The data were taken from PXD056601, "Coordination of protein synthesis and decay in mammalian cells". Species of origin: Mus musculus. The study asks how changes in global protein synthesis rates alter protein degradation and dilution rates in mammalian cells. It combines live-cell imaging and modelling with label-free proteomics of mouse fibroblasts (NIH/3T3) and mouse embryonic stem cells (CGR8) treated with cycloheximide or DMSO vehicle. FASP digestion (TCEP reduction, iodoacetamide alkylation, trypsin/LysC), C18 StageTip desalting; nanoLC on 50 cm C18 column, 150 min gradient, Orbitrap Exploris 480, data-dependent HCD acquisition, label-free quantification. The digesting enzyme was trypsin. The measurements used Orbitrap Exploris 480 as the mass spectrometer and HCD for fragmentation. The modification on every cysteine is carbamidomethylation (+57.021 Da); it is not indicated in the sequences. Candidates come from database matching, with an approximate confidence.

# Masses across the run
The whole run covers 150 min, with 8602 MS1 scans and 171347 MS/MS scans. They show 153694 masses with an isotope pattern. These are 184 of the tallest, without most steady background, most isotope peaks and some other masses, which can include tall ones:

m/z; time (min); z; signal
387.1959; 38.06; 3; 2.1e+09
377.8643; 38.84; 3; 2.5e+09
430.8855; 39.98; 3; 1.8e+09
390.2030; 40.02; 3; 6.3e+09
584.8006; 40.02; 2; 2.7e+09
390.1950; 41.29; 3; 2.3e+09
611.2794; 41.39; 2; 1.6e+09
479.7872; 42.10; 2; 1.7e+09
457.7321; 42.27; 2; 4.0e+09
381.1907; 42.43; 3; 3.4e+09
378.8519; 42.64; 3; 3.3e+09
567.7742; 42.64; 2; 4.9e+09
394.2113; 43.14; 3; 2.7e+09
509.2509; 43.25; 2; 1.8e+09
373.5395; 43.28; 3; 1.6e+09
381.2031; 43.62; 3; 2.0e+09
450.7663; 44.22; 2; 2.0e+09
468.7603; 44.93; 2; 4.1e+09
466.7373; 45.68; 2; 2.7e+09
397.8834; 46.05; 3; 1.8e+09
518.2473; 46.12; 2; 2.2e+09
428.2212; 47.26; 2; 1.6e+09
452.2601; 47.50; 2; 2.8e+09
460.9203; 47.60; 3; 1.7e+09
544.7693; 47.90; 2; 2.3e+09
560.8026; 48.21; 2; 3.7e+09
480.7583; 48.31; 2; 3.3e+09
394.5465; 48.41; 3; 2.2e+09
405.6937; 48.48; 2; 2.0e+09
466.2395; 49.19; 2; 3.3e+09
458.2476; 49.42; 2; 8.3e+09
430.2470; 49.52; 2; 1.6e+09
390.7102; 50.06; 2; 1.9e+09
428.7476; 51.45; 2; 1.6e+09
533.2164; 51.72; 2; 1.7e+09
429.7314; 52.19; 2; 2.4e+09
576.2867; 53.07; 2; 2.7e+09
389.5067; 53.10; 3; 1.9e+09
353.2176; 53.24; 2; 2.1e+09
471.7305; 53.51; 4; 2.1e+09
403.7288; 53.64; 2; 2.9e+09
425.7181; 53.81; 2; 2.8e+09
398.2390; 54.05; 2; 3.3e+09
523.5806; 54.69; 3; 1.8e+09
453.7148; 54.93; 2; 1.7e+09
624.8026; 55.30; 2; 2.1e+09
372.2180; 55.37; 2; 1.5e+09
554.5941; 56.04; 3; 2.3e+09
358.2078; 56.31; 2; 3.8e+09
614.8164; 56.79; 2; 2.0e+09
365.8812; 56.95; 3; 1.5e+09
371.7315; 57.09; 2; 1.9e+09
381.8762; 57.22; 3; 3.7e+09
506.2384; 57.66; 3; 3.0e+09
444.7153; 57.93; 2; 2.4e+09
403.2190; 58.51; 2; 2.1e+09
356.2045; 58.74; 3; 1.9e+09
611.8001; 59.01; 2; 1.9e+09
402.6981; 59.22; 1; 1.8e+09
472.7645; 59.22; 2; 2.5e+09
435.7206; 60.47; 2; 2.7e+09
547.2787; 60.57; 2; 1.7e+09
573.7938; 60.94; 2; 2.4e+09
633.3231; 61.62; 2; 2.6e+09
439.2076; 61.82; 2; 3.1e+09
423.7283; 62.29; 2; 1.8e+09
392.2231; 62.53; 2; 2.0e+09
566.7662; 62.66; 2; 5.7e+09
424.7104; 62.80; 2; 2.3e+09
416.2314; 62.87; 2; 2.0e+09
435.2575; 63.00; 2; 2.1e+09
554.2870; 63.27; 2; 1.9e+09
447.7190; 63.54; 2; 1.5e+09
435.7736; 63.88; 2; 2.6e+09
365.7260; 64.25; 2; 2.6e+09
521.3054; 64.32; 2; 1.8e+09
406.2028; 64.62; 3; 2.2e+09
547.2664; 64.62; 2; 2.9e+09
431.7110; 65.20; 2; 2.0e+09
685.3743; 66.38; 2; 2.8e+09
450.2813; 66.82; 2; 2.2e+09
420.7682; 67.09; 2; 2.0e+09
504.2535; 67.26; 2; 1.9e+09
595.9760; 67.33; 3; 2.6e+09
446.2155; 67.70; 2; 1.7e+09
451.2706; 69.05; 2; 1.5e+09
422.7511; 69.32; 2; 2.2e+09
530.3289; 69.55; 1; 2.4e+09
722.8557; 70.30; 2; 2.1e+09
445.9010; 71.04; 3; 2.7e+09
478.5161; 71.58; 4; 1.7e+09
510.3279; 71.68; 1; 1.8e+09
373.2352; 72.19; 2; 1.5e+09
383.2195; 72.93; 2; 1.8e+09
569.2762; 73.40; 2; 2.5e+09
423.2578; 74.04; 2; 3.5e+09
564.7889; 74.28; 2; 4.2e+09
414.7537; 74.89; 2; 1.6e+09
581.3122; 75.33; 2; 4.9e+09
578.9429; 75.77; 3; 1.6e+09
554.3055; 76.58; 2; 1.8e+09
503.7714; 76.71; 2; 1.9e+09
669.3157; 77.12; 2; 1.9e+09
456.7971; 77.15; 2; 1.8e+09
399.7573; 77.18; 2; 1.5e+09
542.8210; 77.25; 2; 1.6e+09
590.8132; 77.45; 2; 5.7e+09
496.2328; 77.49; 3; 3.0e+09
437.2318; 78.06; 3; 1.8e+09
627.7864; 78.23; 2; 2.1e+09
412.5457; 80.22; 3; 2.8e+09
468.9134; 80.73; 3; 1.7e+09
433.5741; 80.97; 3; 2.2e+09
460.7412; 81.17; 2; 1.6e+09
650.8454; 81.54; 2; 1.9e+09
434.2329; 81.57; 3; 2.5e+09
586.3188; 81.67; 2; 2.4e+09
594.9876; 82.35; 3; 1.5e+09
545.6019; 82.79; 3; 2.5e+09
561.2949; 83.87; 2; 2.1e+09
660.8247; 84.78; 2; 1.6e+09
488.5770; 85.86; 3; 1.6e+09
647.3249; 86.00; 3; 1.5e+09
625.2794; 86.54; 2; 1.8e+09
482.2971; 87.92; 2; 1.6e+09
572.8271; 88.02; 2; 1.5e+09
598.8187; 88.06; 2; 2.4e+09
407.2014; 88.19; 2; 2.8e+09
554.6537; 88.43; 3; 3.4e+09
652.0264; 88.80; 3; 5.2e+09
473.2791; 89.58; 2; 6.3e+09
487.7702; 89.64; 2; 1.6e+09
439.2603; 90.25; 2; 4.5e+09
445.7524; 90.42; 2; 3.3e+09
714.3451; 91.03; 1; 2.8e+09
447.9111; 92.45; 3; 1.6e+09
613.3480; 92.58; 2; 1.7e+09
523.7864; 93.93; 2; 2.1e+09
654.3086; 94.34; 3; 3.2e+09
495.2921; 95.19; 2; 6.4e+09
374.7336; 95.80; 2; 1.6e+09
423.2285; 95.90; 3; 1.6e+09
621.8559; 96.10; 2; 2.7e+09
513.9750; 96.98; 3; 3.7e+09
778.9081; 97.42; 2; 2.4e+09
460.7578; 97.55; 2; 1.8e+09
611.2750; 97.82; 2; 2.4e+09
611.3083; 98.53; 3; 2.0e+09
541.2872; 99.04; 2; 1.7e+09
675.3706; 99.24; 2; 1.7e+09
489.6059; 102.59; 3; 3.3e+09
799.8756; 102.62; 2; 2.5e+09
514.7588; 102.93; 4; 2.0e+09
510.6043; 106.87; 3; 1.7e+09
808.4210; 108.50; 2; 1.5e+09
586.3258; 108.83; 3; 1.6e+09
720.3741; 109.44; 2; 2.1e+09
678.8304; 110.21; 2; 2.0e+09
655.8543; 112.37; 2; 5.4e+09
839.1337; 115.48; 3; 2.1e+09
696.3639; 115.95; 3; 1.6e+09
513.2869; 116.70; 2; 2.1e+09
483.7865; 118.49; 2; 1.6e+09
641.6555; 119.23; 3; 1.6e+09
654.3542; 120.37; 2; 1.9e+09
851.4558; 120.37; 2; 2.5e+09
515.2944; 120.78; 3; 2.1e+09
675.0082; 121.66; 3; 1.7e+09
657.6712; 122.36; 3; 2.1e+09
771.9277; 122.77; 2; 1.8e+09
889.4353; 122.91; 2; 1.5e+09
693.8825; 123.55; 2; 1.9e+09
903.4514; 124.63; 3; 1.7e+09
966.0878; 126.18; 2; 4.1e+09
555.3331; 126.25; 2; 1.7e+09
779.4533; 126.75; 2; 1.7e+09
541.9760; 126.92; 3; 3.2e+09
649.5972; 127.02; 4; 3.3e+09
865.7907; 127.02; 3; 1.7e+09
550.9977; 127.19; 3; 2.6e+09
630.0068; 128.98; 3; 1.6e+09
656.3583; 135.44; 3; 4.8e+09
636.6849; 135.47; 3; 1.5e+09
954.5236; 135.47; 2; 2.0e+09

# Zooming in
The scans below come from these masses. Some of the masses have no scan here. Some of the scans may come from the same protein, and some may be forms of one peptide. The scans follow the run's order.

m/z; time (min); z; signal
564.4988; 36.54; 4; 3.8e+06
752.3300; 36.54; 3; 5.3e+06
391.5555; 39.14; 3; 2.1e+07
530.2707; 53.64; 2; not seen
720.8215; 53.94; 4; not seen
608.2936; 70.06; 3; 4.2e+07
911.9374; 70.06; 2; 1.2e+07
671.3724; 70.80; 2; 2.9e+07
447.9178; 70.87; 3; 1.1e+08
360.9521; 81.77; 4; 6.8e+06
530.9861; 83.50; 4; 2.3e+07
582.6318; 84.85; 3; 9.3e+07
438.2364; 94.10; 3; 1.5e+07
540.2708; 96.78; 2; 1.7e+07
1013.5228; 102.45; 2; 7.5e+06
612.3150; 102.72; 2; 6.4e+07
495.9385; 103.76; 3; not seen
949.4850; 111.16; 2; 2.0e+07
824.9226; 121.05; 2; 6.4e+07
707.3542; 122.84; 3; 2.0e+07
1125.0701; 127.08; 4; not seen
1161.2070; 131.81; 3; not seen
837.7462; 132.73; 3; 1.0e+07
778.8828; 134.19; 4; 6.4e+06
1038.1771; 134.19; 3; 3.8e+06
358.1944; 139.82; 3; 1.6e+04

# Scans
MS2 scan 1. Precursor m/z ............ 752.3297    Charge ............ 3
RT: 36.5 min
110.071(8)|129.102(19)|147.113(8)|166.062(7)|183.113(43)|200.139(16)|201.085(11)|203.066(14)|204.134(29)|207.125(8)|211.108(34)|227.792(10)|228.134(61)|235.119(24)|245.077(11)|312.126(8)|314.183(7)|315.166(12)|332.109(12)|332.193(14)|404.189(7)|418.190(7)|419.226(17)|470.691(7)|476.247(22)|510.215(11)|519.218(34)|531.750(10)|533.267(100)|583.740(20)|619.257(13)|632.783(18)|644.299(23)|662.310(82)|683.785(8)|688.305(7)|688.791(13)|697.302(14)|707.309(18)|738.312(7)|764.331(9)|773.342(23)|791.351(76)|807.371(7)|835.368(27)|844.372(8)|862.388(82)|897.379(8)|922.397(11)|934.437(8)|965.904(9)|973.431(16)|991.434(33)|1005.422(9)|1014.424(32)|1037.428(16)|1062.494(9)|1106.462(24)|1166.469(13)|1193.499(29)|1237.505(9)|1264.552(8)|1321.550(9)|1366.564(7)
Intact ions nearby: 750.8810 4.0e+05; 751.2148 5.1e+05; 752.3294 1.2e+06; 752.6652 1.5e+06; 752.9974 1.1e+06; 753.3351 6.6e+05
Candidates, best first:
* LNPHKDNDGASDEAEEGGSQGK (confidence 0.99)
From: Protein phosphatase 1B (Ppm1b, Q99NF7)
Marked peaks:
110.071	H immonium
129.102	y1-H2O
147.113	y1
200.139	a2
201.085	internal EA
203.066	internal SD
204.134	y2
207.125	internal PH-CO
211.108	b2-NH3
228.134	b2
235.119	internal PH
245.077	internal DE
314.183	y3-H2O
315.166	y3-NH3
332.109	internal SDE
332.193	y3
419.226	y4
476.247	y5
531.750	b10(2+)
533.267	y6
632.783	b12(2+)
644.299	y7-H2O
662.310	y7
688.305	b13-H2O(2+)
688.791	b13-NH3(2+)
697.302	b13(2+)
707.309	internal PHKDND
773.342	y8-H2O
791.351	y8
844.372	y9-H2O
862.388	y9
897.379	y18(2+)
934.437	b8
965.904	y19(2+)
991.434	y10
1005.422	y20-H2O(2+)
1014.424	y20(2+)
1062.494	b10
1106.462	y11
1193.499	y12
1264.552	b12
1321.550	y14

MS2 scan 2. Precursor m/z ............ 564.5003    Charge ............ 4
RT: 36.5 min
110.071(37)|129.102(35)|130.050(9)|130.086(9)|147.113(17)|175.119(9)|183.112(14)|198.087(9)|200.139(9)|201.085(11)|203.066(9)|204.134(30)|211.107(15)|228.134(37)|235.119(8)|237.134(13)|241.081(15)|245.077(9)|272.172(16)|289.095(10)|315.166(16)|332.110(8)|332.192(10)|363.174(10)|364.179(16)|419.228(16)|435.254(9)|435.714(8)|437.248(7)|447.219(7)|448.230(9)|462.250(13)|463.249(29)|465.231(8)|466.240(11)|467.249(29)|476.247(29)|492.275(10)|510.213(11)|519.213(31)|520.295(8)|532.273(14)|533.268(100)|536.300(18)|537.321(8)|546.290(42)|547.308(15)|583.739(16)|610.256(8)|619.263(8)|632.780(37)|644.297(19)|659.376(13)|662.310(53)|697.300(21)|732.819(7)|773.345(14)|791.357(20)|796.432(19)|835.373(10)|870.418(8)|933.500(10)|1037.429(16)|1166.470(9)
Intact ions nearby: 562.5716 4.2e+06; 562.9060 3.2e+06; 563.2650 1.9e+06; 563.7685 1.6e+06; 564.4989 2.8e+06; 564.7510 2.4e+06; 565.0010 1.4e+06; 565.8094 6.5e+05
The same neutral mass as scan 1, at another charge and at about the same time. Recurring here: that scan's y1, y2, y3, y4, y5, y6, y7 and y8.
Candidates, best first:
* LNPHKDNDGASDEAEEGGSQGK (confidence 0.99)
From: Protein phosphatase 1B (Ppm1b, Q99NF7)
Marked peaks:
110.071	H immonium
129.102	y1-H2O
130.086	y1-NH3
147.113	y1
200.139	a2
201.085	internal EA
203.066	internal SD
204.134	y2
211.107	b2-NH3
228.134	b2
235.119	internal PH
245.077	internal DE
315.166	y3-NH3
332.110	internal SDE
332.192	y3
419.228	y4
462.250	b4
476.247	y5
533.268	y6
632.780	b12(2+)
644.297	y7-H2O
662.310	y7
697.300	b13(2+)
732.819	b14(2+)
773.345	y8-H2O
791.357	y8

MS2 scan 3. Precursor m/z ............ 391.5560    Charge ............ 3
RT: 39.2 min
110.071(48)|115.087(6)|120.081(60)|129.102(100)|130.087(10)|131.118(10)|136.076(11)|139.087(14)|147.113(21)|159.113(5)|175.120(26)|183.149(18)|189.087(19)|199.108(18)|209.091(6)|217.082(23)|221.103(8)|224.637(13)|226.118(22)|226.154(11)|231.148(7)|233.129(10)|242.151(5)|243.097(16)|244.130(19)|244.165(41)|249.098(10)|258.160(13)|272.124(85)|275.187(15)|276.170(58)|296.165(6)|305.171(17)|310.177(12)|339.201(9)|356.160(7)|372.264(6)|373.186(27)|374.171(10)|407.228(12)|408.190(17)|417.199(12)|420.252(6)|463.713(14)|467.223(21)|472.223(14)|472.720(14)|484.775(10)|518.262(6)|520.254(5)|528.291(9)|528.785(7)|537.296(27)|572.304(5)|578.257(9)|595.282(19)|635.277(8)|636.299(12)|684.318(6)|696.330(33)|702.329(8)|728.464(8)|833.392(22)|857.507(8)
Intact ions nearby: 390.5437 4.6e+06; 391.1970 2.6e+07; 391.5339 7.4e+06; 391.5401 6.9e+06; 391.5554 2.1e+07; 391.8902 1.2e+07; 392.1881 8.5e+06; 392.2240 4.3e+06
Candidates, best first:
* VSEEDKLKPK (confidence 0.90)
From: Probable leucine--tRNA ligase, mitochondrial (Lars2, Q8VDC0)
Marked peaks:
129.102	y1-H2O
130.087	y1-NH3
147.113	y1
159.113	a2
226.154	y2-H2O
244.165	y2
372.264	y3
420.252	y7-H2O(2+)
484.775	y8-H2O(2+)
528.291	y9-H2O(2+)
528.785	y9-NH3(2+)
537.296	y9(2+)
728.464	y6
857.507	y7

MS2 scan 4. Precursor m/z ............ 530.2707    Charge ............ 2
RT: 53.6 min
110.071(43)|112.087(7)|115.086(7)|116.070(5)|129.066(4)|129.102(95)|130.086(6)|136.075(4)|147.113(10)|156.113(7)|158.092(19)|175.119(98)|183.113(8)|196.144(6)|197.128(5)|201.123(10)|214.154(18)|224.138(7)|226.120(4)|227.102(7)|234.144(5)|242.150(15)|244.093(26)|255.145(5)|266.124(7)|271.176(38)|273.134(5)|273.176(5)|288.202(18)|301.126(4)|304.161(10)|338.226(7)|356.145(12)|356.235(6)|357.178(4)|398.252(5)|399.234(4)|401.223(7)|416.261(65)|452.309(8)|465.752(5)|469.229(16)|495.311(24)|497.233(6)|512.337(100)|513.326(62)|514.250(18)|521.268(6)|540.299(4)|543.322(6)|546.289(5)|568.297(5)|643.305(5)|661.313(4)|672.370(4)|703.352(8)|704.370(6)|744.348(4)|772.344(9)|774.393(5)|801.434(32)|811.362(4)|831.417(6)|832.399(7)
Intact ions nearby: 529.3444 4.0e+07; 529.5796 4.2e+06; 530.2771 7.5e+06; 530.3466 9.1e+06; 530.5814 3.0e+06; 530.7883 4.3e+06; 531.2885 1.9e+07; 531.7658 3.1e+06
Candidates, best first:
* ERLDEELR (confidence 0.90)
From: Mitochondrial import inner membrane translocase subunit TIM16 (Pam16, Q9CQV1)
Marked peaks:
112.087	R-NH3 immonium
158.092	y1-NH3
175.119	y1
271.176	y2-NH3
288.202	y2
399.234	b3
465.752	y7(2+)
497.233	b4-NH3
521.268	prec-H2O(2+)
546.289	y4
643.305	b5
661.313	y5
744.348	a6
772.344	b6
774.393	y6

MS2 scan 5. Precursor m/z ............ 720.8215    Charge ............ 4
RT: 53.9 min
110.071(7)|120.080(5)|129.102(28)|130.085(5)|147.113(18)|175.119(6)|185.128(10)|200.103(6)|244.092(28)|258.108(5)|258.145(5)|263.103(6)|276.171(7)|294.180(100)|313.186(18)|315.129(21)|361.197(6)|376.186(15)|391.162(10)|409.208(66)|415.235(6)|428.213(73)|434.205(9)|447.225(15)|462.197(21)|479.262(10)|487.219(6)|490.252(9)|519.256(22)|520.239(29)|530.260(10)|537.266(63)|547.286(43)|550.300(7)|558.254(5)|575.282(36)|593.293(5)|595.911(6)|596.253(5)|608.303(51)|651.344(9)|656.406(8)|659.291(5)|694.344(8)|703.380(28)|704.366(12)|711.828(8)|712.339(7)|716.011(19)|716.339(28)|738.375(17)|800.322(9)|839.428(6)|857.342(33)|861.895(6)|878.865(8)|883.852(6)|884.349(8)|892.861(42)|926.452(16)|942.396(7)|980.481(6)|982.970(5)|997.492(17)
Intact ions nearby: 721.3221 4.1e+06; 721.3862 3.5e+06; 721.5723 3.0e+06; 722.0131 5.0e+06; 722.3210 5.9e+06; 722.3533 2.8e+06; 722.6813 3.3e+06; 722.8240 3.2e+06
Candidates, best first:
* AGEKGESPACSDHESGNAVASTSTAGFQK (confidence 0.90)
From: MCG1035416 (mCG_1035416, A0ABJ3HKR0)
Marked peaks:
110.071	H immonium
120.080	F immonium
129.102	y1-H2O
130.085	y1-NH3
147.113	y1
258.108	b3
258.145	y2-NH3
479.262	y4
490.252	y10-H2O(2+)
550.300	y5
651.344	y6
659.291	b7
738.375	y7
800.322	b16(2+)
839.428	y8
857.342	b17(2+)
883.852	b18-H2O(2+)
884.349	b18-NH3(2+)
892.861	b18(2+)
926.452	y9
942.396	b19(2+)
980.481	y10-NH3
997.492	y10

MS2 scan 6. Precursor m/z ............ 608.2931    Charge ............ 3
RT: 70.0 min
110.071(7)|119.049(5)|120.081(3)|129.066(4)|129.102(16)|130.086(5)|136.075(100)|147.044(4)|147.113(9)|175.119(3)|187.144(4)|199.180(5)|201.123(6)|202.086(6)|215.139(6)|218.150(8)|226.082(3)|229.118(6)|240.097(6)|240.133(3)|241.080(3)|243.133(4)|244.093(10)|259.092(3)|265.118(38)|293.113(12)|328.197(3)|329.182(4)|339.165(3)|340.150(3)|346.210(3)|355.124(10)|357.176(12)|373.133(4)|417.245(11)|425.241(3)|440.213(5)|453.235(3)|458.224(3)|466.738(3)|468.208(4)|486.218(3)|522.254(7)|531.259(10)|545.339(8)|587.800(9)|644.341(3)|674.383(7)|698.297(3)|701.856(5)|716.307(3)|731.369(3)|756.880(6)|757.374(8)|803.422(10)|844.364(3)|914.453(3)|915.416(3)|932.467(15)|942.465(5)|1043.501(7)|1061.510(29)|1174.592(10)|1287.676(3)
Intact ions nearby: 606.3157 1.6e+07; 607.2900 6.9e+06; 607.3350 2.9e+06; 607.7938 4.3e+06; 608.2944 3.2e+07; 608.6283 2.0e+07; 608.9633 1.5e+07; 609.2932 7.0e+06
Candidates, best first:
* YEQDLIEEEEKAQAK (confidence 0.99)
From: MCG1035416 (mCG_1035416, A0ABJ3HKR0)
Marked peaks:
129.102	y1-H2O
130.086	y1-NH3
136.075	Y immonium
147.113	y1
201.123	y2-NH3
215.139	internal IE-CO
218.150	y2
229.118	internal DL
241.080	internal EE-H2O
243.133	internal IE
244.093	internal QD
259.092	internal EE
265.118	a2
293.113	b2
328.197	y3-H2O
329.182	y3-NH3
346.210	y3
355.124	internal EQD-H2O
357.176	internal QDL
373.133	internal EQD
417.245	y4
458.224	y8-NH3(2+)
466.738	y8(2+)
486.218	internal EQDL
522.254	y9-H2O(2+)
531.259	y9(2+)
545.339	y5
587.800	y10(2+)
644.341	y11(2+)
674.383	y6
701.856	y12(2+)
756.880	y13-H2O(2+)
757.374	y13-NH3(2+)
803.422	y7
914.453	y8-H2O
932.467	y8
1043.501	y9-H2O
1061.510	y9
1174.592	y10
1287.676	y11

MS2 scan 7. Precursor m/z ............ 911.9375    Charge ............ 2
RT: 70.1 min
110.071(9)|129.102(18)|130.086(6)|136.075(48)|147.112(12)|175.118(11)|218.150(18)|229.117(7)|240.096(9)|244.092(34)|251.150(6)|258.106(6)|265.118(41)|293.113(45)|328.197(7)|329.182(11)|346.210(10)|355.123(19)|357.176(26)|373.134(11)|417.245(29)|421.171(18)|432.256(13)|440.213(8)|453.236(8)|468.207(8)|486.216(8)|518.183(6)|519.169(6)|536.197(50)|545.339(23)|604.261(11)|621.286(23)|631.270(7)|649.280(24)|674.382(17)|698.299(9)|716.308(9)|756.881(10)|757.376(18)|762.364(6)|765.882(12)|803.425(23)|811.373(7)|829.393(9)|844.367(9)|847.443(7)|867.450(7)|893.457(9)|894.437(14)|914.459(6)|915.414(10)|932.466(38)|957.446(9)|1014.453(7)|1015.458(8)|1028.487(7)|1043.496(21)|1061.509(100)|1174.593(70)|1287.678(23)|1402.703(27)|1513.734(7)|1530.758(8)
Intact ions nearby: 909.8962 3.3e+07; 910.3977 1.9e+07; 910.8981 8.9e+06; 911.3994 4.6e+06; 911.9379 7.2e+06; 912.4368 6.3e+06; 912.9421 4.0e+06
The same neutral mass as scan 6, at another charge and at about the same time. The peaks in common include that scan's y4, y5, y6, y7, y8, y9, y10 and y11.
Candidates, best first:
* YEQDLIEEEEKAQAK (confidence 0.99)
From: MCG1035416 (mCG_1035416, A0ABJ3HKR0)
Marked peaks:
129.102	y1-H2O
130.086	y1-NH3
136.075	Y immonium
147.112	y1
218.150	y2
229.117	internal DL
240.096	internal EQ-H2O
244.092	internal QD
258.106	internal EQ
265.118	a2
293.113	b2
328.197	y3-H2O
329.182	y3-NH3
346.210	y3
355.123	internal EQD-H2O
357.176	internal QDL
373.134	internal EQD
417.245	y4
421.171	b3
486.216	internal EQDL
518.183	b4-H2O
519.169	b4-NH3
536.197	b4
545.339	y5
621.286	a5
631.270	b5-H2O
649.280	b5
674.382	y6
756.881	y13-H2O(2+)
757.376	y13-NH3(2+)
762.364	b6
765.882	y13(2+)
803.425	y7
914.459	y8-H2O
932.466	y8
1043.496	y9-H2O
1061.509	y9
1174.593	y10
1287.678	y11
1402.703	y12
1513.734	y13-NH3
1530.758	y13

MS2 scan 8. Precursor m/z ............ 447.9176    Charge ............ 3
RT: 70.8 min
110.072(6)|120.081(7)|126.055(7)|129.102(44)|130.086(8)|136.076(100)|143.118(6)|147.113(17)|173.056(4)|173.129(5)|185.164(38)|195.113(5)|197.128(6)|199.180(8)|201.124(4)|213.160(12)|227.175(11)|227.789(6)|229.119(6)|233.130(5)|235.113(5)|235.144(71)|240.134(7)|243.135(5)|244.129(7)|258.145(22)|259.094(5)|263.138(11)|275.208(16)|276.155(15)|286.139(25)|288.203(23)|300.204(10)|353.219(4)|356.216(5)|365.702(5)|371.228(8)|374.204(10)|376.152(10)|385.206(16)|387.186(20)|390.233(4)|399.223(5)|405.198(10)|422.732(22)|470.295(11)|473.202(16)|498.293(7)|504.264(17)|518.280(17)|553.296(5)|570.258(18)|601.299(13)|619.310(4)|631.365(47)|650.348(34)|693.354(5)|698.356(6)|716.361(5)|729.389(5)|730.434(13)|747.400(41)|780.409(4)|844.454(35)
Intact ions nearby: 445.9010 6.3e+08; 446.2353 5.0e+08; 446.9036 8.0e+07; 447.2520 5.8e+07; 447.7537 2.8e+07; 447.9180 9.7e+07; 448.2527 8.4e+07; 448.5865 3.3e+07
Candidates, best first:
* VLDGIPPPYDKK (confidence 0.99)
From: Large ribosomal subunit protein uL13 (Rpl13a, P19253)
Marked peaks:
129.102	y1-H2O
130.086	y1-NH3
136.076	Y immonium
147.113	y1
185.164	a2
213.160	b2
275.208	y2
286.139	internal LDG
374.204	y6(2+)
376.152	internal PYD
385.206	b4
390.233	y3
399.223	internal LDGI
422.732	y7(2+)
470.295	a5
473.202	internal PPYD
498.293	b5
553.296	y4
570.258	internal PPPYD
601.299	internal PPYDK
650.348	y5
729.389	y6-H2O
747.400	y6
844.454	y7

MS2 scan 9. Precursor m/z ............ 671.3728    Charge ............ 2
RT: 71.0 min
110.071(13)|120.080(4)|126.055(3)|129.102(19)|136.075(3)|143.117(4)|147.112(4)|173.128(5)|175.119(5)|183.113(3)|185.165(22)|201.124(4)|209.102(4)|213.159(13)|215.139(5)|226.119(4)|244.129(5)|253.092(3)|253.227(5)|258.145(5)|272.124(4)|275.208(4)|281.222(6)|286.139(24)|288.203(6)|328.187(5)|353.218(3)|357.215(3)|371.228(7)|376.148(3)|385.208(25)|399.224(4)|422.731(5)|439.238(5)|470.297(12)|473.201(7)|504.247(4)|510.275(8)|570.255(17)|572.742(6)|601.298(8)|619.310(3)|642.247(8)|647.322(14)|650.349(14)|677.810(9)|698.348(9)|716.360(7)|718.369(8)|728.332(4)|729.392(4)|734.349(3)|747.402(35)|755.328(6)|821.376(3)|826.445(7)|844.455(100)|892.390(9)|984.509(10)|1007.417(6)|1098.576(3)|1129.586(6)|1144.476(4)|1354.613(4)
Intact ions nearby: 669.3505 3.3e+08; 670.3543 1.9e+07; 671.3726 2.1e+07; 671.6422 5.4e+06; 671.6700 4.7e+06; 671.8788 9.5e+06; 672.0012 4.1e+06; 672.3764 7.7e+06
Same neutral mass as scan 8, in a different charge state and at about the same time. Shared peaks include scan 8's b2, b4, y1, y2, y5, y6, y7 and y7(2+).
Candidates, best first:
* VLDGIPPPYDKK (confidence 0.99)
From: Large ribosomal subunit protein uL13 (Rpl13a, P19253)
Marked peaks:
129.102	y1-H2O
136.075	Y immonium
147.112	y1
185.165	a2
213.159	b2
244.129	internal DK
275.208	y2
286.139	internal LDG
328.187	b3
357.215	a4
376.148	internal PYD
385.208	b4
399.224	internal LDGI
422.731	y7(2+)
473.201	internal PPYD
504.247	internal PYDK
570.255	internal PPPYD
601.298	internal PPYDK
650.349	y5
698.348	internal PPPYDK
729.392	y6-H2O
747.402	y6
826.445	y7-H2O
844.455	y7
1129.586	y10
Apparently also in the isolation window: VTDKLTPIHDHIFCCR, charge 3, m/z 671.33; its peaks: y1 175.119, b2 201.124, y4 642.247, y5 755.328, y6 892.390, y7 1007.417, y8 1144.476, y10 1354.613

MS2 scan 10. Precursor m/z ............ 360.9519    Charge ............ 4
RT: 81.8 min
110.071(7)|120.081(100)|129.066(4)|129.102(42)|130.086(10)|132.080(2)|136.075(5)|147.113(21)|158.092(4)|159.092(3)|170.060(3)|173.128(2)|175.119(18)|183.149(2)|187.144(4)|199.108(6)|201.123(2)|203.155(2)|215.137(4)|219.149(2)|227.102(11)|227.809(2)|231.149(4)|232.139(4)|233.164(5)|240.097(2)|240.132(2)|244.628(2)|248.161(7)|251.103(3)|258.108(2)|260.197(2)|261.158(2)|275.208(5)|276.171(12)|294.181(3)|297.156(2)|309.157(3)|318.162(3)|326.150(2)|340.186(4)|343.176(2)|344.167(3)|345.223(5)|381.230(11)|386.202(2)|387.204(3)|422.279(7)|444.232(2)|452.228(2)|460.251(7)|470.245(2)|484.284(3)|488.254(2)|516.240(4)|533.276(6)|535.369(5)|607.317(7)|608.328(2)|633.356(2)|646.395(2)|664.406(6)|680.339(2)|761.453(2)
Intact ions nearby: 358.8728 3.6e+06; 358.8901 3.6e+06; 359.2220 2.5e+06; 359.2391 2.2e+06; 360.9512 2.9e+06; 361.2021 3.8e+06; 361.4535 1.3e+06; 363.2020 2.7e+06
Candidates, best first:
* FKEQFPEIFKK (confidence 0.99)
From: MCG1035416 (mCG_1035416, A0ABJ3HKR0)
Marked peaks:
120.081	F immonium
129.102	y1-H2O
130.086	y1-NH3
147.113	y1
199.108	internal PE-CO
227.102	internal PE
233.164	internal IF-CO
240.097	internal EQ-H2O
258.108	internal EQ
261.158	internal IF
275.208	y2
276.171	b2
340.186	internal PEI
381.230	y6(2+)
386.202	internal KEQ
387.204	b3-H2O
422.279	y3
516.240	b4-NH3
533.276	b4
535.369	y4
646.395	y5-H2O
664.406	y5
680.339	b5
761.453	y6

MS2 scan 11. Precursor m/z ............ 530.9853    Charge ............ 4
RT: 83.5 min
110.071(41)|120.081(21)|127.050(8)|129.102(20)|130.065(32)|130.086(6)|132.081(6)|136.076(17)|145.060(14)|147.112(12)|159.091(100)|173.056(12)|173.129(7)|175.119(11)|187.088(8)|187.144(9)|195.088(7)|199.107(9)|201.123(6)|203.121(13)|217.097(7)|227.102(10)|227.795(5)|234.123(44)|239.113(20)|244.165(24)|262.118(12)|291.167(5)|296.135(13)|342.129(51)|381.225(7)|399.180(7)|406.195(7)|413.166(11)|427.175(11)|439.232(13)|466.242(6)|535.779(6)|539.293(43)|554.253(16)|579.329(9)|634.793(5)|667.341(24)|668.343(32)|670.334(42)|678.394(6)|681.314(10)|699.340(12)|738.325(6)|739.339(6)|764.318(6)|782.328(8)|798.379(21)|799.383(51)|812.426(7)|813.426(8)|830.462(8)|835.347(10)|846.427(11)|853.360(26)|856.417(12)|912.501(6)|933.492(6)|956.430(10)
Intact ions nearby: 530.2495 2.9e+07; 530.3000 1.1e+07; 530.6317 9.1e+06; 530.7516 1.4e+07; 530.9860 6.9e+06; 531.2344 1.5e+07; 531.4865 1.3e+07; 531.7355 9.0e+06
Candidates, best first:
* DGGGAHTWAPEDAWMGTHPK (confidence 0.90)
From: tRNA-splicing endonuclease subunit Sen15 (Tsen15, Q8R3W5)
Marked peaks:
110.071	H immonium
129.102	y1-H2O
130.086	y1-NH3
145.060	a2
147.112	y1
159.091	W immonium
173.056	b2
244.165	y2
296.135	internal GTH
342.129	internal PED
381.225	y3
413.166	internal APED
427.175	internal MGTH
539.293	y5
634.793	y11(2+)
670.334	y6
764.318	b8-H2O
782.328	b8
835.347	b9-H2O
853.360	b9
856.417	y7
Apparently also in the isolation window: NFMIDTYR, charge 2, m/z 530.25; its peaks: y1 175.119, b2 262.118, y3 439.232, y4 554.253, y5 667.341, y6 798.379

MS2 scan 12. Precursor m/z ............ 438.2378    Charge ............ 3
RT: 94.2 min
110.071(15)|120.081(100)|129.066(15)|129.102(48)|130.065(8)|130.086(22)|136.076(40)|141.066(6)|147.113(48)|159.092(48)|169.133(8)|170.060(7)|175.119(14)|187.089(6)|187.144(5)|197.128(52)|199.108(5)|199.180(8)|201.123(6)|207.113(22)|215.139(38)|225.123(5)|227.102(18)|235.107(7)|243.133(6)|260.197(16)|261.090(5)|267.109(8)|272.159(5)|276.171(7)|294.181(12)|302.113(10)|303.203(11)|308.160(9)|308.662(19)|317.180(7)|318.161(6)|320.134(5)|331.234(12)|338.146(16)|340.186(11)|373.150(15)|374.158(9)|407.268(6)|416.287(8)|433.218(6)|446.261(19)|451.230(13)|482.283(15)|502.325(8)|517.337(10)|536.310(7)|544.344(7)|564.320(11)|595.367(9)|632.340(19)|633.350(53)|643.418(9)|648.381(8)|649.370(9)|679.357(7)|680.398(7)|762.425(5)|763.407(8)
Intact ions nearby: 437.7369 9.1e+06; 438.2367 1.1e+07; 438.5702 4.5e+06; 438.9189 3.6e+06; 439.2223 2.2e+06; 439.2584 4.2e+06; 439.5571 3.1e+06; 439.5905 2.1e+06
Relative to scan 10, this peptide measures about 128.09 Da lighter. Recurring here: scan 10's b2 and y1. Moved by the same mass, divided by the ion's charge: scan 10's y5 to 536.310 (y4 here), y6 to 633.350 (y5 here), y6(2+) to 317.180 (y5(2+) here).
Candidates, best first:
* FKEQFPEIFK (confidence 0.99)
From: MCG1035416 (mCG_1035416, A0ABJ3HKR0)
Marked peaks:
120.081	F immonium
129.102	y1-H2O
130.086	y1-NH3
147.113	y1
276.171	b2
294.181	y2
317.180	y5(2+)
340.186	internal PEI
407.268	y3
536.310	y4
633.350	y5
762.425	y6-H2O
763.407	y6-NH3

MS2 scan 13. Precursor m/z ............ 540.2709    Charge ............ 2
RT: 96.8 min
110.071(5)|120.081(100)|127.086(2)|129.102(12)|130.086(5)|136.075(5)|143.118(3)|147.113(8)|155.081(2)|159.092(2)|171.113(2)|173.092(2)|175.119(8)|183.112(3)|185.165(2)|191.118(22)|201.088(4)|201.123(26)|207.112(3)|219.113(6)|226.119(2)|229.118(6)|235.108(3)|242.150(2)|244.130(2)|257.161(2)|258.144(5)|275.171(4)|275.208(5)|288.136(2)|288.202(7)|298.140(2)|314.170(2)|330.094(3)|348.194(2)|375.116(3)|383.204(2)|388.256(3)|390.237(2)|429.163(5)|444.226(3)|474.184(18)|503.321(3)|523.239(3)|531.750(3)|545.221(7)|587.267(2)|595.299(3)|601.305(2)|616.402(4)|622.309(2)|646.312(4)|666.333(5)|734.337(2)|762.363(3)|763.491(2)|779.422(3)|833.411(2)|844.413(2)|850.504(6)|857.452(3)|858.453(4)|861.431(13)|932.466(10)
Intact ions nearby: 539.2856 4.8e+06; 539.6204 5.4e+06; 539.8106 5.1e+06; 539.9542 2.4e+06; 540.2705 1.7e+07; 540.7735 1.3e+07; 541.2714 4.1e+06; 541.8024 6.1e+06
Candidates, best first:
* SAVDDGFLQK (confidence 0.99)
From: Dopamine beta-hydroxylase (Dbh, Q64237)
Marked peaks:
120.081	F immonium
129.102	y1-H2O
130.086	y1-NH3
147.113	y1
257.161	y2-H2O
258.144	b3
275.171	y2
388.256	y3
545.221	b6
Apparently also in the isolation window: DLSFLLDKK, charge 2, m/z 539.81; its peaks: b2 229.118, y2 275.208, y3 390.237, y4 503.321, y5 616.402, y7 850.504

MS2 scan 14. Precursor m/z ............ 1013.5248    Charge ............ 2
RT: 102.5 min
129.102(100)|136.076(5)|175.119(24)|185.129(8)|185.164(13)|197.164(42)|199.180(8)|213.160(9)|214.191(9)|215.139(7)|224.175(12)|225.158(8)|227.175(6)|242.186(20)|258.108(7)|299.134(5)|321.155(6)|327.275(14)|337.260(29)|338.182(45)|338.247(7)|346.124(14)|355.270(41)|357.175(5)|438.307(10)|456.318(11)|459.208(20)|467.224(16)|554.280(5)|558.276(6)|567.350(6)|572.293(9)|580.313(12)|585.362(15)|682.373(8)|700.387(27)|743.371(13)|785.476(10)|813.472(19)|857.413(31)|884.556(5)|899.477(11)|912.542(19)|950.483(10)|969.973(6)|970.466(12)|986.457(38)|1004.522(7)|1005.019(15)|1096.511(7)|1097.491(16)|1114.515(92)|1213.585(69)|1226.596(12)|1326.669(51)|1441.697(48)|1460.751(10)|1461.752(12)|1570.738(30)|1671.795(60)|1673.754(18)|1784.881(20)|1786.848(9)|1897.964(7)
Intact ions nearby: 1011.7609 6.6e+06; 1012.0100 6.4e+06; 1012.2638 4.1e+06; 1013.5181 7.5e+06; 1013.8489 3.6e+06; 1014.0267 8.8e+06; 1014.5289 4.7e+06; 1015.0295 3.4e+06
Candidates, best first:
* KLITEDLVQENYLEYR (confidence 0.99)
From: MCG1035416 (mCG_1035416, A0ABJ3HKR0)
Marked peaks:
136.076	Y immonium
175.119	y1
185.164	internal LV-CO
199.180	internal LI-CO
213.160	internal LV
214.191	a2
215.139	internal IT
224.175	b2-H2O
225.158	b2-NH3
227.175	internal LI
242.186	b2
258.108	internal QE
321.155	y2-NH3
327.275	a3
337.260	b3-H2O
338.182	y2
338.247	b3-NH3
346.124	internal TED
355.270	b3
357.175	internal VQE
438.307	b4-H2O
456.318	b4
459.208	internal ITED
467.224	y3
567.350	b5-H2O
580.313	y4
585.362	b5
682.373	b6-H2O
700.387	b6
743.371	y5
785.476	a7
813.472	b7
857.413	y6
912.542	b8
986.457	y7
1004.522	prec-H2O(2+)
1005.019	prec-NH3(2+)
1096.511	y8-H2O
1097.491	y8-NH3
1114.515	y8
1213.585	y9
1326.669	y10
1441.697	y11
1570.738	y12
1671.795	y13
1784.881	y14
1897.964	y15

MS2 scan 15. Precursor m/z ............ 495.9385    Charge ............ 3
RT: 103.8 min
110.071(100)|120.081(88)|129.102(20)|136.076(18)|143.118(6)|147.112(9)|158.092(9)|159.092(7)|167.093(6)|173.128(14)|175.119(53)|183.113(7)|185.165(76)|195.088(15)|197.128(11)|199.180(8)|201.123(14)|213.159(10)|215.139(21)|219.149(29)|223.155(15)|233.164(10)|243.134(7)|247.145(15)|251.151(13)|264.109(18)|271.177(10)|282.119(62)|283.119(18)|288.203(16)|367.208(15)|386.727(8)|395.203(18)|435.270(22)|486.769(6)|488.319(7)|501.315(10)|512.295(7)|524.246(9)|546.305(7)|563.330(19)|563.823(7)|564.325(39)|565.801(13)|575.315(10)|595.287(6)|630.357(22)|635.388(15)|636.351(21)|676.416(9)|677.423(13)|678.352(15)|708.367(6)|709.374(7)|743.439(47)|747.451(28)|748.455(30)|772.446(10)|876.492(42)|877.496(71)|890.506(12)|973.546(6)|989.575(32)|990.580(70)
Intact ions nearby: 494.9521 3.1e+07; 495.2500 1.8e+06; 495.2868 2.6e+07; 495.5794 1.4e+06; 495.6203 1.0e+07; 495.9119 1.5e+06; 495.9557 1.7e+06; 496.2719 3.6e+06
Candidates, best first:
* EILSAAEHFSLIR (confidence 0.99)
From: Mex3 RNA binding family member D (Mex3d, D3YTR3)
Marked peaks:
110.071	H immonium
120.081	F immonium
158.092	y1-NH3
175.119	y1
215.139	a2
243.134	b2
271.177	y2-NH3
288.203	y2
386.727	y6(2+)
486.769	y8(2+)
488.319	y4
565.801	y10(2+)
635.388	y5
772.446	y6
Apparently also in the isolation window: VISGHLEALQFLR, charge 3, m/z 494.95; its peaks: b2 213.159, y3 435.270, y4 563.330, y5 676.416, y6 747.451, y7 876.492, y8 989.575

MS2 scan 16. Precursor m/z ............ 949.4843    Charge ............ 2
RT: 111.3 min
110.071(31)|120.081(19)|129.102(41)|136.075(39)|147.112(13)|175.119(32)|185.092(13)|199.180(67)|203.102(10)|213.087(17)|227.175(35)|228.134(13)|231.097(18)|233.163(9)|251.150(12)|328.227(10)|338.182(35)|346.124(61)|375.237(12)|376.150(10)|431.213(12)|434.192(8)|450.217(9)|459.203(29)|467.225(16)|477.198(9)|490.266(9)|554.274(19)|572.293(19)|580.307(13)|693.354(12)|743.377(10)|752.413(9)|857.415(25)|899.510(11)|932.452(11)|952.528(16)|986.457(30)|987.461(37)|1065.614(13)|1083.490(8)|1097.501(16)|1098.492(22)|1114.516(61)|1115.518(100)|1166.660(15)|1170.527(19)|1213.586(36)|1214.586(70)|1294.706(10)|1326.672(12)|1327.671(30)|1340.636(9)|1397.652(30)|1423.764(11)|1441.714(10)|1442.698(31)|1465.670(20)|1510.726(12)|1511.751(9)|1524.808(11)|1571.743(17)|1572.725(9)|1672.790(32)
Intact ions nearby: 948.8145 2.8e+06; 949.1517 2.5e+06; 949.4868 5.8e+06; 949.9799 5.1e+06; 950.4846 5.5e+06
Relative to scan 14, this peptide measures about 128.08 Da lighter. The peaks in common include that scan's y3, y4, y5, y6, y7, y8, y9 and y10. Moved by the same mass: scan 14's b6 to 572.293 (b5 here).
Candidates, best first:
* LITEDLVQENYLEYR (confidence 0.99)
From: MCG1035416 (mCG_1035416, A0ABJ3HKR0)
Marked peaks:
136.075	Y immonium
175.119	y1
199.180	a2
227.175	b2
328.227	b3
338.182	y2
346.124	internal TED
467.225	y3
572.293	b5
580.307	y4
743.377	y5
857.415	y6
986.457	y7
987.461	y7 isotope
1114.516	y8
1213.586	y9
1326.672	y10
Apparently also in the isolation window: KLFIGGLSFETTDDSLR, charge 2, m/z 950.00; its peaks: y3 375.237, y9 1083.490, y10 1170.527, b12 1294.706, y12 1340.636, y13 1397.652

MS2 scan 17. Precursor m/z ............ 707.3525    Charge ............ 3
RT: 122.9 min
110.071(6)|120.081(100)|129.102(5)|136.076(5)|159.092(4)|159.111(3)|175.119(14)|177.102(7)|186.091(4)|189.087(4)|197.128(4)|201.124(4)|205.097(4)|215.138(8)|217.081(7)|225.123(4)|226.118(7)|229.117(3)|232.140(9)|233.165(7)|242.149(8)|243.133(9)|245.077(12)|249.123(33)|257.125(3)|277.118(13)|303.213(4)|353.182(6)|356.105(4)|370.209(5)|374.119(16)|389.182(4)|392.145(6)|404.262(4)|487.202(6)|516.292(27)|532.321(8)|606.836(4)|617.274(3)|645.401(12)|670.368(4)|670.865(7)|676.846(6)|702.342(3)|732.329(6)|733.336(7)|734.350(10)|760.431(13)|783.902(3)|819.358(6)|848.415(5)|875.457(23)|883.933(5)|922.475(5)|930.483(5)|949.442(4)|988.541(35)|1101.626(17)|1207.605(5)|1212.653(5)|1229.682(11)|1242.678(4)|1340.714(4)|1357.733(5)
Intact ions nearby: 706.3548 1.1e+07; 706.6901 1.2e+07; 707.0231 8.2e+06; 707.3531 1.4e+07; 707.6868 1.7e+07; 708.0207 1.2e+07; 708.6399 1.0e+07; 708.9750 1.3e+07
Candidates, best first:
* FEDEELQQILDDIQTKR (confidence 0.99)
From: DNA-directed RNA polymerase II subunit RPB4 (Polr2d, Q9D7M8)
Marked peaks:
120.081	F immonium
175.119	y1
201.124	internal LD-CO
215.138	internal EL-CO
217.081	internal ED-CO
225.123	internal EL-H2O
229.117	internal LD
242.149	internal LQ
243.133	internal EL
245.077	internal ED
249.123	a2
257.125	internal QQ
277.118	b2
303.213	y2
370.209	internal LQQ
374.119	internal EDE
392.145	b3
404.262	y3
487.202	internal DEEL
532.321	y4
606.836	y10-NH3(2+)
645.401	y5
670.368	y11-H2O(2+)
670.865	y11-NH3(2+)
760.431	y6
875.457	y7
922.475	y15(2+)
988.541	y8
1101.626	y9
1212.653	y10-NH3
1229.682	y10
1340.714	y11-NH3
1357.733	y11

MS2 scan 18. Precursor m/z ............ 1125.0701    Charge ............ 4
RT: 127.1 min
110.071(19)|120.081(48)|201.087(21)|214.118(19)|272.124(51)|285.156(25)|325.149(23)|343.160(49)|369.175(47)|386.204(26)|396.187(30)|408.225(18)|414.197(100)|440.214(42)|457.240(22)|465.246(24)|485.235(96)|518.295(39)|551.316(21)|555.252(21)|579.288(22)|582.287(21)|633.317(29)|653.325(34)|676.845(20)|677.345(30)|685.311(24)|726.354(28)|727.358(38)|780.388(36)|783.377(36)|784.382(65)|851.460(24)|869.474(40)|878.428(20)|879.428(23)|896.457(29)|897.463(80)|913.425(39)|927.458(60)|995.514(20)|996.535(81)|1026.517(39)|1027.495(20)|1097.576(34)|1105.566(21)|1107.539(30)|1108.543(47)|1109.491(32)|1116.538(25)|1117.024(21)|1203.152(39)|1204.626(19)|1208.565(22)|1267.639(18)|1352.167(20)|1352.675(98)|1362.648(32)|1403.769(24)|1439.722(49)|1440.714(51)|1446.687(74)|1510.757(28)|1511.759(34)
Candidates, best first: not identified

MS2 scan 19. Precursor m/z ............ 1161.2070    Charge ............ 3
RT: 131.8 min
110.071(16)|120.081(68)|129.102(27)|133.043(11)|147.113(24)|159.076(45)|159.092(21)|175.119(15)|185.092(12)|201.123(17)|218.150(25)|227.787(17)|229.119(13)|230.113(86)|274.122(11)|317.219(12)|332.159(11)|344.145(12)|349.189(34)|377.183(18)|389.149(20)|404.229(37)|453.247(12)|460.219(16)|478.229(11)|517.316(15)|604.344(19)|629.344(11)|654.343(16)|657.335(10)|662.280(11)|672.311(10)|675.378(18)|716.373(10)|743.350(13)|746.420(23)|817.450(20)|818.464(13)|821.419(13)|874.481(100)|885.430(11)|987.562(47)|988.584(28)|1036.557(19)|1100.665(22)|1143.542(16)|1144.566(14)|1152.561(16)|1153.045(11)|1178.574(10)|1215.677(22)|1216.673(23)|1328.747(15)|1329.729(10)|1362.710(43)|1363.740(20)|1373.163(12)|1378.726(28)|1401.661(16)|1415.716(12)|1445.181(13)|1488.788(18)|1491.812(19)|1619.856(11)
Candidates, best first:
* TGAFTDSGPDSDFHAN[+0.9840]GTDVCLDLLGAAASLWAK (confidence 0.70)
From: Mex3 RNA binding family member D (Mex3d, D3YTR3), if the peptide is right
Marked peaks:
110.071	H immonium
120.081	F immonium
129.102	y1-H2O
133.043	C(cam) immonium
147.113	y1
159.076	b2
159.092	W immonium
201.123	y2-NH3
218.150	y2
229.119	internal LD
230.113	b3
274.122	internal CL
349.189	a4
377.183	b4
389.149	internal CLD
404.229	y3
460.219	b5-H2O
478.229	b5
517.316	y4
604.344	y5
662.280	b7-H2O
675.378	y6
746.420	y7
817.450	y8
874.481	y9
987.562	y10
1215.677	y12
1216.673	y12 isotope
1328.747	y13
1373.163	y26(2+)
1401.661	y27(2+)
1445.181	y28(2+)
1488.788	y14

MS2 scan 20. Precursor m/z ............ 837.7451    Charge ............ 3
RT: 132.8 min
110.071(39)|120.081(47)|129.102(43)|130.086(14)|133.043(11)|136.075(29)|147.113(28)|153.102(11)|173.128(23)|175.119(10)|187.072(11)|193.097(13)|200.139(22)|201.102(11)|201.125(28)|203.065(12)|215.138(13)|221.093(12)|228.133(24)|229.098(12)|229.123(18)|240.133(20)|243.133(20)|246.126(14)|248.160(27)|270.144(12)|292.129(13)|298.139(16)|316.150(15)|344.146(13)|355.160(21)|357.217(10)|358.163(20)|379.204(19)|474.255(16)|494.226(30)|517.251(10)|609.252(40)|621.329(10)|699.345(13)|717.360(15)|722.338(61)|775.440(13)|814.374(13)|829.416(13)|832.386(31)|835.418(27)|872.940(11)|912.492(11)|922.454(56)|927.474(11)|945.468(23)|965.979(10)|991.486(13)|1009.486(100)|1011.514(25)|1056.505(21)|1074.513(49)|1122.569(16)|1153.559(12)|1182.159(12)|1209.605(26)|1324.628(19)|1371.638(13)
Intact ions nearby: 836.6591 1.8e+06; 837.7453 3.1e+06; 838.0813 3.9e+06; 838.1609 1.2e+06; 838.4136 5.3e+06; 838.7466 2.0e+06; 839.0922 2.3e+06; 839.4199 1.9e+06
Candidates, best first:
* EKVCSIDLEIDSLSSLLDDMTK (confidence 0.99)
From: Zyxin (Zyx, Q62523)
Marked peaks:
129.102	y1-H2O
130.086	y1-NH3
133.043	C(cam) immonium
147.113	y1
173.128	internal SI-CO
201.125	internal SI
203.065	internal DS
215.138	internal LE-CO
240.133	b2-H2O
243.133	internal LE
248.160	y2
298.139	internal SID-H2O
316.150	internal SID
344.146	internal LDD
357.217	b3
358.163	internal DLE
379.204	y3
494.226	y4
609.252	y5
699.345	b6-H2O
717.360	b6
722.338	y6
814.374	b7-H2O
832.386	b7
835.418	y7
922.454	y8
945.468	b8
1009.486	y9
1056.505	b9-H2O
1074.513	b9
1122.569	y10
1209.605	y11
1324.628	y12
1371.638	b12-H2O

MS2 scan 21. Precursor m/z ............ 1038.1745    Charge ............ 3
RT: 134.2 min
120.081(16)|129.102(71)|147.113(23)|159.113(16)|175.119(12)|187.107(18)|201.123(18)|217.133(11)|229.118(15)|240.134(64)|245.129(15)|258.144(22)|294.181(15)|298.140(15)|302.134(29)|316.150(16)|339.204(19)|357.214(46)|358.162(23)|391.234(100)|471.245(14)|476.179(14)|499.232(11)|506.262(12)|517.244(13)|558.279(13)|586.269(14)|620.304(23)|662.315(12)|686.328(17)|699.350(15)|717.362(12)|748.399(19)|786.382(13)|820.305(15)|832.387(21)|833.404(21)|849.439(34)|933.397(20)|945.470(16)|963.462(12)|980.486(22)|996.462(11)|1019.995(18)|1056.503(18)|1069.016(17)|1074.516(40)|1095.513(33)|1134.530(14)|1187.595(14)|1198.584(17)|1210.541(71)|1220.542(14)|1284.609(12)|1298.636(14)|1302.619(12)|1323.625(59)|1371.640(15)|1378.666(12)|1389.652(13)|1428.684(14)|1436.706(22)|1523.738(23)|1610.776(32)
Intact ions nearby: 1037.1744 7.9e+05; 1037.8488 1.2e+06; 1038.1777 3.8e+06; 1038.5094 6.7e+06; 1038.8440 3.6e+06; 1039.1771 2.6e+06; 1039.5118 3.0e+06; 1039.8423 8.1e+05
Compared with scan 20, this peptide measures about 601.29 Da heavier. Shared peaks include that scan's b3, b6, b7, b8, b9 and y1. Moved by the same mass: that scan's y2 to 849.439 (y7 here), y3 to 980.486 (y8 here), y4 to 1095.513 (y9 here), y5 to 1210.541 (y10 here), y6 to 1323.625 (y11 here).
Candidates, best first:
* EKVCSIDLEIDSLSSLLDDMTKNDPFK (confidence 0.99)
From: Zyxin (Zyx, Q62523)
Marked peaks:
120.081	F immonium
129.102	y1-H2O
147.113	y1
201.123	internal SI
217.133	internal PF-CO
229.118	internal ID
240.134	b2-H2O
245.129	internal PF
258.144	b2
294.181	y2
298.140	internal SID-H2O
316.150	internal SID
339.204	b3-H2O
357.214	b3
358.162	internal DLE
391.234	y3
471.245	internal IDLE
476.179	internal CSID
499.232	b4-H2O
506.262	y4
517.244	b4
586.269	b5-H2O
620.304	y5
662.315	y11(2+)
686.328	b12-H2O(2+)
699.350	b6-H2O
717.362	b6
748.399	y6
786.382	b14-H2O(2+)
832.387	b7
849.439	y7
945.470	b8
963.462	y17(2+)
980.486	y8
1019.995	y18(2+)
1056.503	b9-H2O
1074.516	b9
1095.513	y9
1187.595	b10
1198.584	y21(2+)
1210.541	y10
1284.609	b11-H2O
1298.636	y23(2+)
1302.619	b11
1323.625	y11
1371.640	b12-H2O
1378.666	y24(2+)
1389.652	b12
1436.706	y12
1523.738	y13
1610.776	y14

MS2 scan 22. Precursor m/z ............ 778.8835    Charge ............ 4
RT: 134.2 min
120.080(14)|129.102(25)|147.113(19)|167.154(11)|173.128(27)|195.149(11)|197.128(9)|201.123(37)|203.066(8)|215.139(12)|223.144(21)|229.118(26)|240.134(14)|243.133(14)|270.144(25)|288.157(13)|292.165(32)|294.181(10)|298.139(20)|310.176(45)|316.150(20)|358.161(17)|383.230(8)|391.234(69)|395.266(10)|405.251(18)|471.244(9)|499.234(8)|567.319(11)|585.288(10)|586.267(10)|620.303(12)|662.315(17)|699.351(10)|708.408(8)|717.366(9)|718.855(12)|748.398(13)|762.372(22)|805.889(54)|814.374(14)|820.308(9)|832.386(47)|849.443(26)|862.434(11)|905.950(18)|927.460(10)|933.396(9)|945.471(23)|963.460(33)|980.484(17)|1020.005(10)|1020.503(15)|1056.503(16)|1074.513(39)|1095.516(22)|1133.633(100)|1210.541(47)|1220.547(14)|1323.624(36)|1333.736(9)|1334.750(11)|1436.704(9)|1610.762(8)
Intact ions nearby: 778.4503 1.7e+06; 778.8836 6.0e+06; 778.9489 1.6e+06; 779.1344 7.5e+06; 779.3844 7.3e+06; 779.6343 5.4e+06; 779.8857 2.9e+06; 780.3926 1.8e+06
Same neutral mass as scan 21, at another charge and at about the same time. Shared peaks include scan 21's y9, y10, y11, y11(2+), y12, y14, y17(2+) and y18(2+).
Candidates, best first:
* EKVCSIDLEIDSLSSLLDDMTKNDPFK (confidence 0.99)
From: Zyxin (Zyx, Q62523)
Marked peaks:
120.080	F immonium
129.102	y1-H2O
147.113	y1
173.128	internal SI-CO
201.123	internal SI
203.066	internal DS
215.139	internal LE-CO
229.118	internal ID
240.134	b2-H2O
243.133	internal LE
270.144	internal SLS-H2O
288.157	internal SLS
294.181	y2
298.139	internal SID-H2O
316.150	internal SID
358.161	internal DLE
391.234	y3
471.244	internal IDLE
499.234	b4-H2O
586.267	b5-H2O
620.303	y5
662.315	y11(2+)
699.351	b6-H2O
717.366	b6
718.855	y12(2+)
748.398	y6
762.372	y13(2+)
805.889	y14(2+)
814.374	b7-H2O
832.386	b7
849.443	y7
862.434	y15(2+)
905.950	y16(2+)
927.460	b8-H2O
945.471	b8
963.460	y17(2+)
980.484	y8
1020.005	y18(2+)
1020.503	y18(2+) isotope
1056.503	b9-H2O
1074.513	b9
1095.516	y9
1210.541	y10
1323.624	y11
1436.704	y12
1610.762	y14

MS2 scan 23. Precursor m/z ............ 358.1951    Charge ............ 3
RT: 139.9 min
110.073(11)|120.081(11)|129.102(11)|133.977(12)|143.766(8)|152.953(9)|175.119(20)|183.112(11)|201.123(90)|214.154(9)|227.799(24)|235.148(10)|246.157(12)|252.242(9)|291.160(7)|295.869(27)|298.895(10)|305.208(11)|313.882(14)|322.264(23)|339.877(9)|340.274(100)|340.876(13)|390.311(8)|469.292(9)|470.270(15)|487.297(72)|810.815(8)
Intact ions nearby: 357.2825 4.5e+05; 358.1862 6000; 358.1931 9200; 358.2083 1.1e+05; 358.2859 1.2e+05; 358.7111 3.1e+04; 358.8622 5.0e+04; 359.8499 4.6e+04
Candidates, best first: unassigned

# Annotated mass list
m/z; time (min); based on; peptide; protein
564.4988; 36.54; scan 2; LNPHKDNDGASDEAEEGGSQGK; Ppm1b
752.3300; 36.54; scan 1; LNPHKDNDGASDEAEEGGSQGK; Ppm1b
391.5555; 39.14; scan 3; VSEEDKLKPK; Lars2
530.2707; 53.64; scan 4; ERLDEELR; Pam16
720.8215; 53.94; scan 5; AGEKGESPACSDHESGNAVASTSTAGFQK; MCG1035416 (A0ABJ3HKR0)
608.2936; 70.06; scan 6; YEQDLIEEEEKAQAK; MCG1035416 (A0ABJ3HKR0)
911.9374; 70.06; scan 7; YEQDLIEEEEKAQAK; MCG1035416 (A0ABJ3HKR0)
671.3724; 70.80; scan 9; VLDGIPPPYDKK; Rpl13a
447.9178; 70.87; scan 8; VLDGIPPPYDKK; Rpl13a
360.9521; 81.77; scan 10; FKEQFPEIFKK; MCG1035416 (A0ABJ3HKR0)
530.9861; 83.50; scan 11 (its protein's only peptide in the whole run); DGGGAHTWAPEDAWMGTHPK; Tsen15 (rests on one peptide)
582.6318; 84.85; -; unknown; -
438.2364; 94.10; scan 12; FKEQFPEIFK; MCG1035416 (A0ABJ3HKR0)
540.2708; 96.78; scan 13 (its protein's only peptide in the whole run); SAVDDGFLQK; Dbh (rests on one peptide)
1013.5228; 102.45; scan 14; KLITEDLVQENYLEYR; MCG1035416 (A0ABJ3HKR0)
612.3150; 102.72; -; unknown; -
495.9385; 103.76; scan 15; EILSAAEHFSLIR; Mex3d
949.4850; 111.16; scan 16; LITEDLVQENYLEYR; MCG1035416 (A0ABJ3HKR0)
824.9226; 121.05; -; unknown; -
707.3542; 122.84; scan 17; FEDEELQQILDDIQTKR; Polr2d
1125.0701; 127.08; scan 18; unknown; -
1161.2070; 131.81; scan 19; TGAFTDSGPDSDFHAN[+0.9840]GTDVCLDLLGAAASLWAK (uncertain); Mex3d, if the peptide is right
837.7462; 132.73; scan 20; EKVCSIDLEIDSLSSLLDDMTK; Zyx
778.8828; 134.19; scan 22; EKVCSIDLEIDSLSSLLDDMTKNDPFK; Zyx
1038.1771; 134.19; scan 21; EKVCSIDLEIDSLSSLLDDMTKNDPFK; Zyx
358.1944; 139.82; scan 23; unknown; -

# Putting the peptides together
- Scans 5, 6, 7, 10, 12, 14 and 16: 6 peptides of MCG1035416 (mCG_1035416, A0ABJ3HKR0). These scans cover residues 32-60, 140-150, 241-256 and 302-316 of its 340 residues.
- Scans 20, 21 and 22: 2 peptides of Zyxin (Zyx, Q62523). These scans cover residues 140-166 of its 564 residues.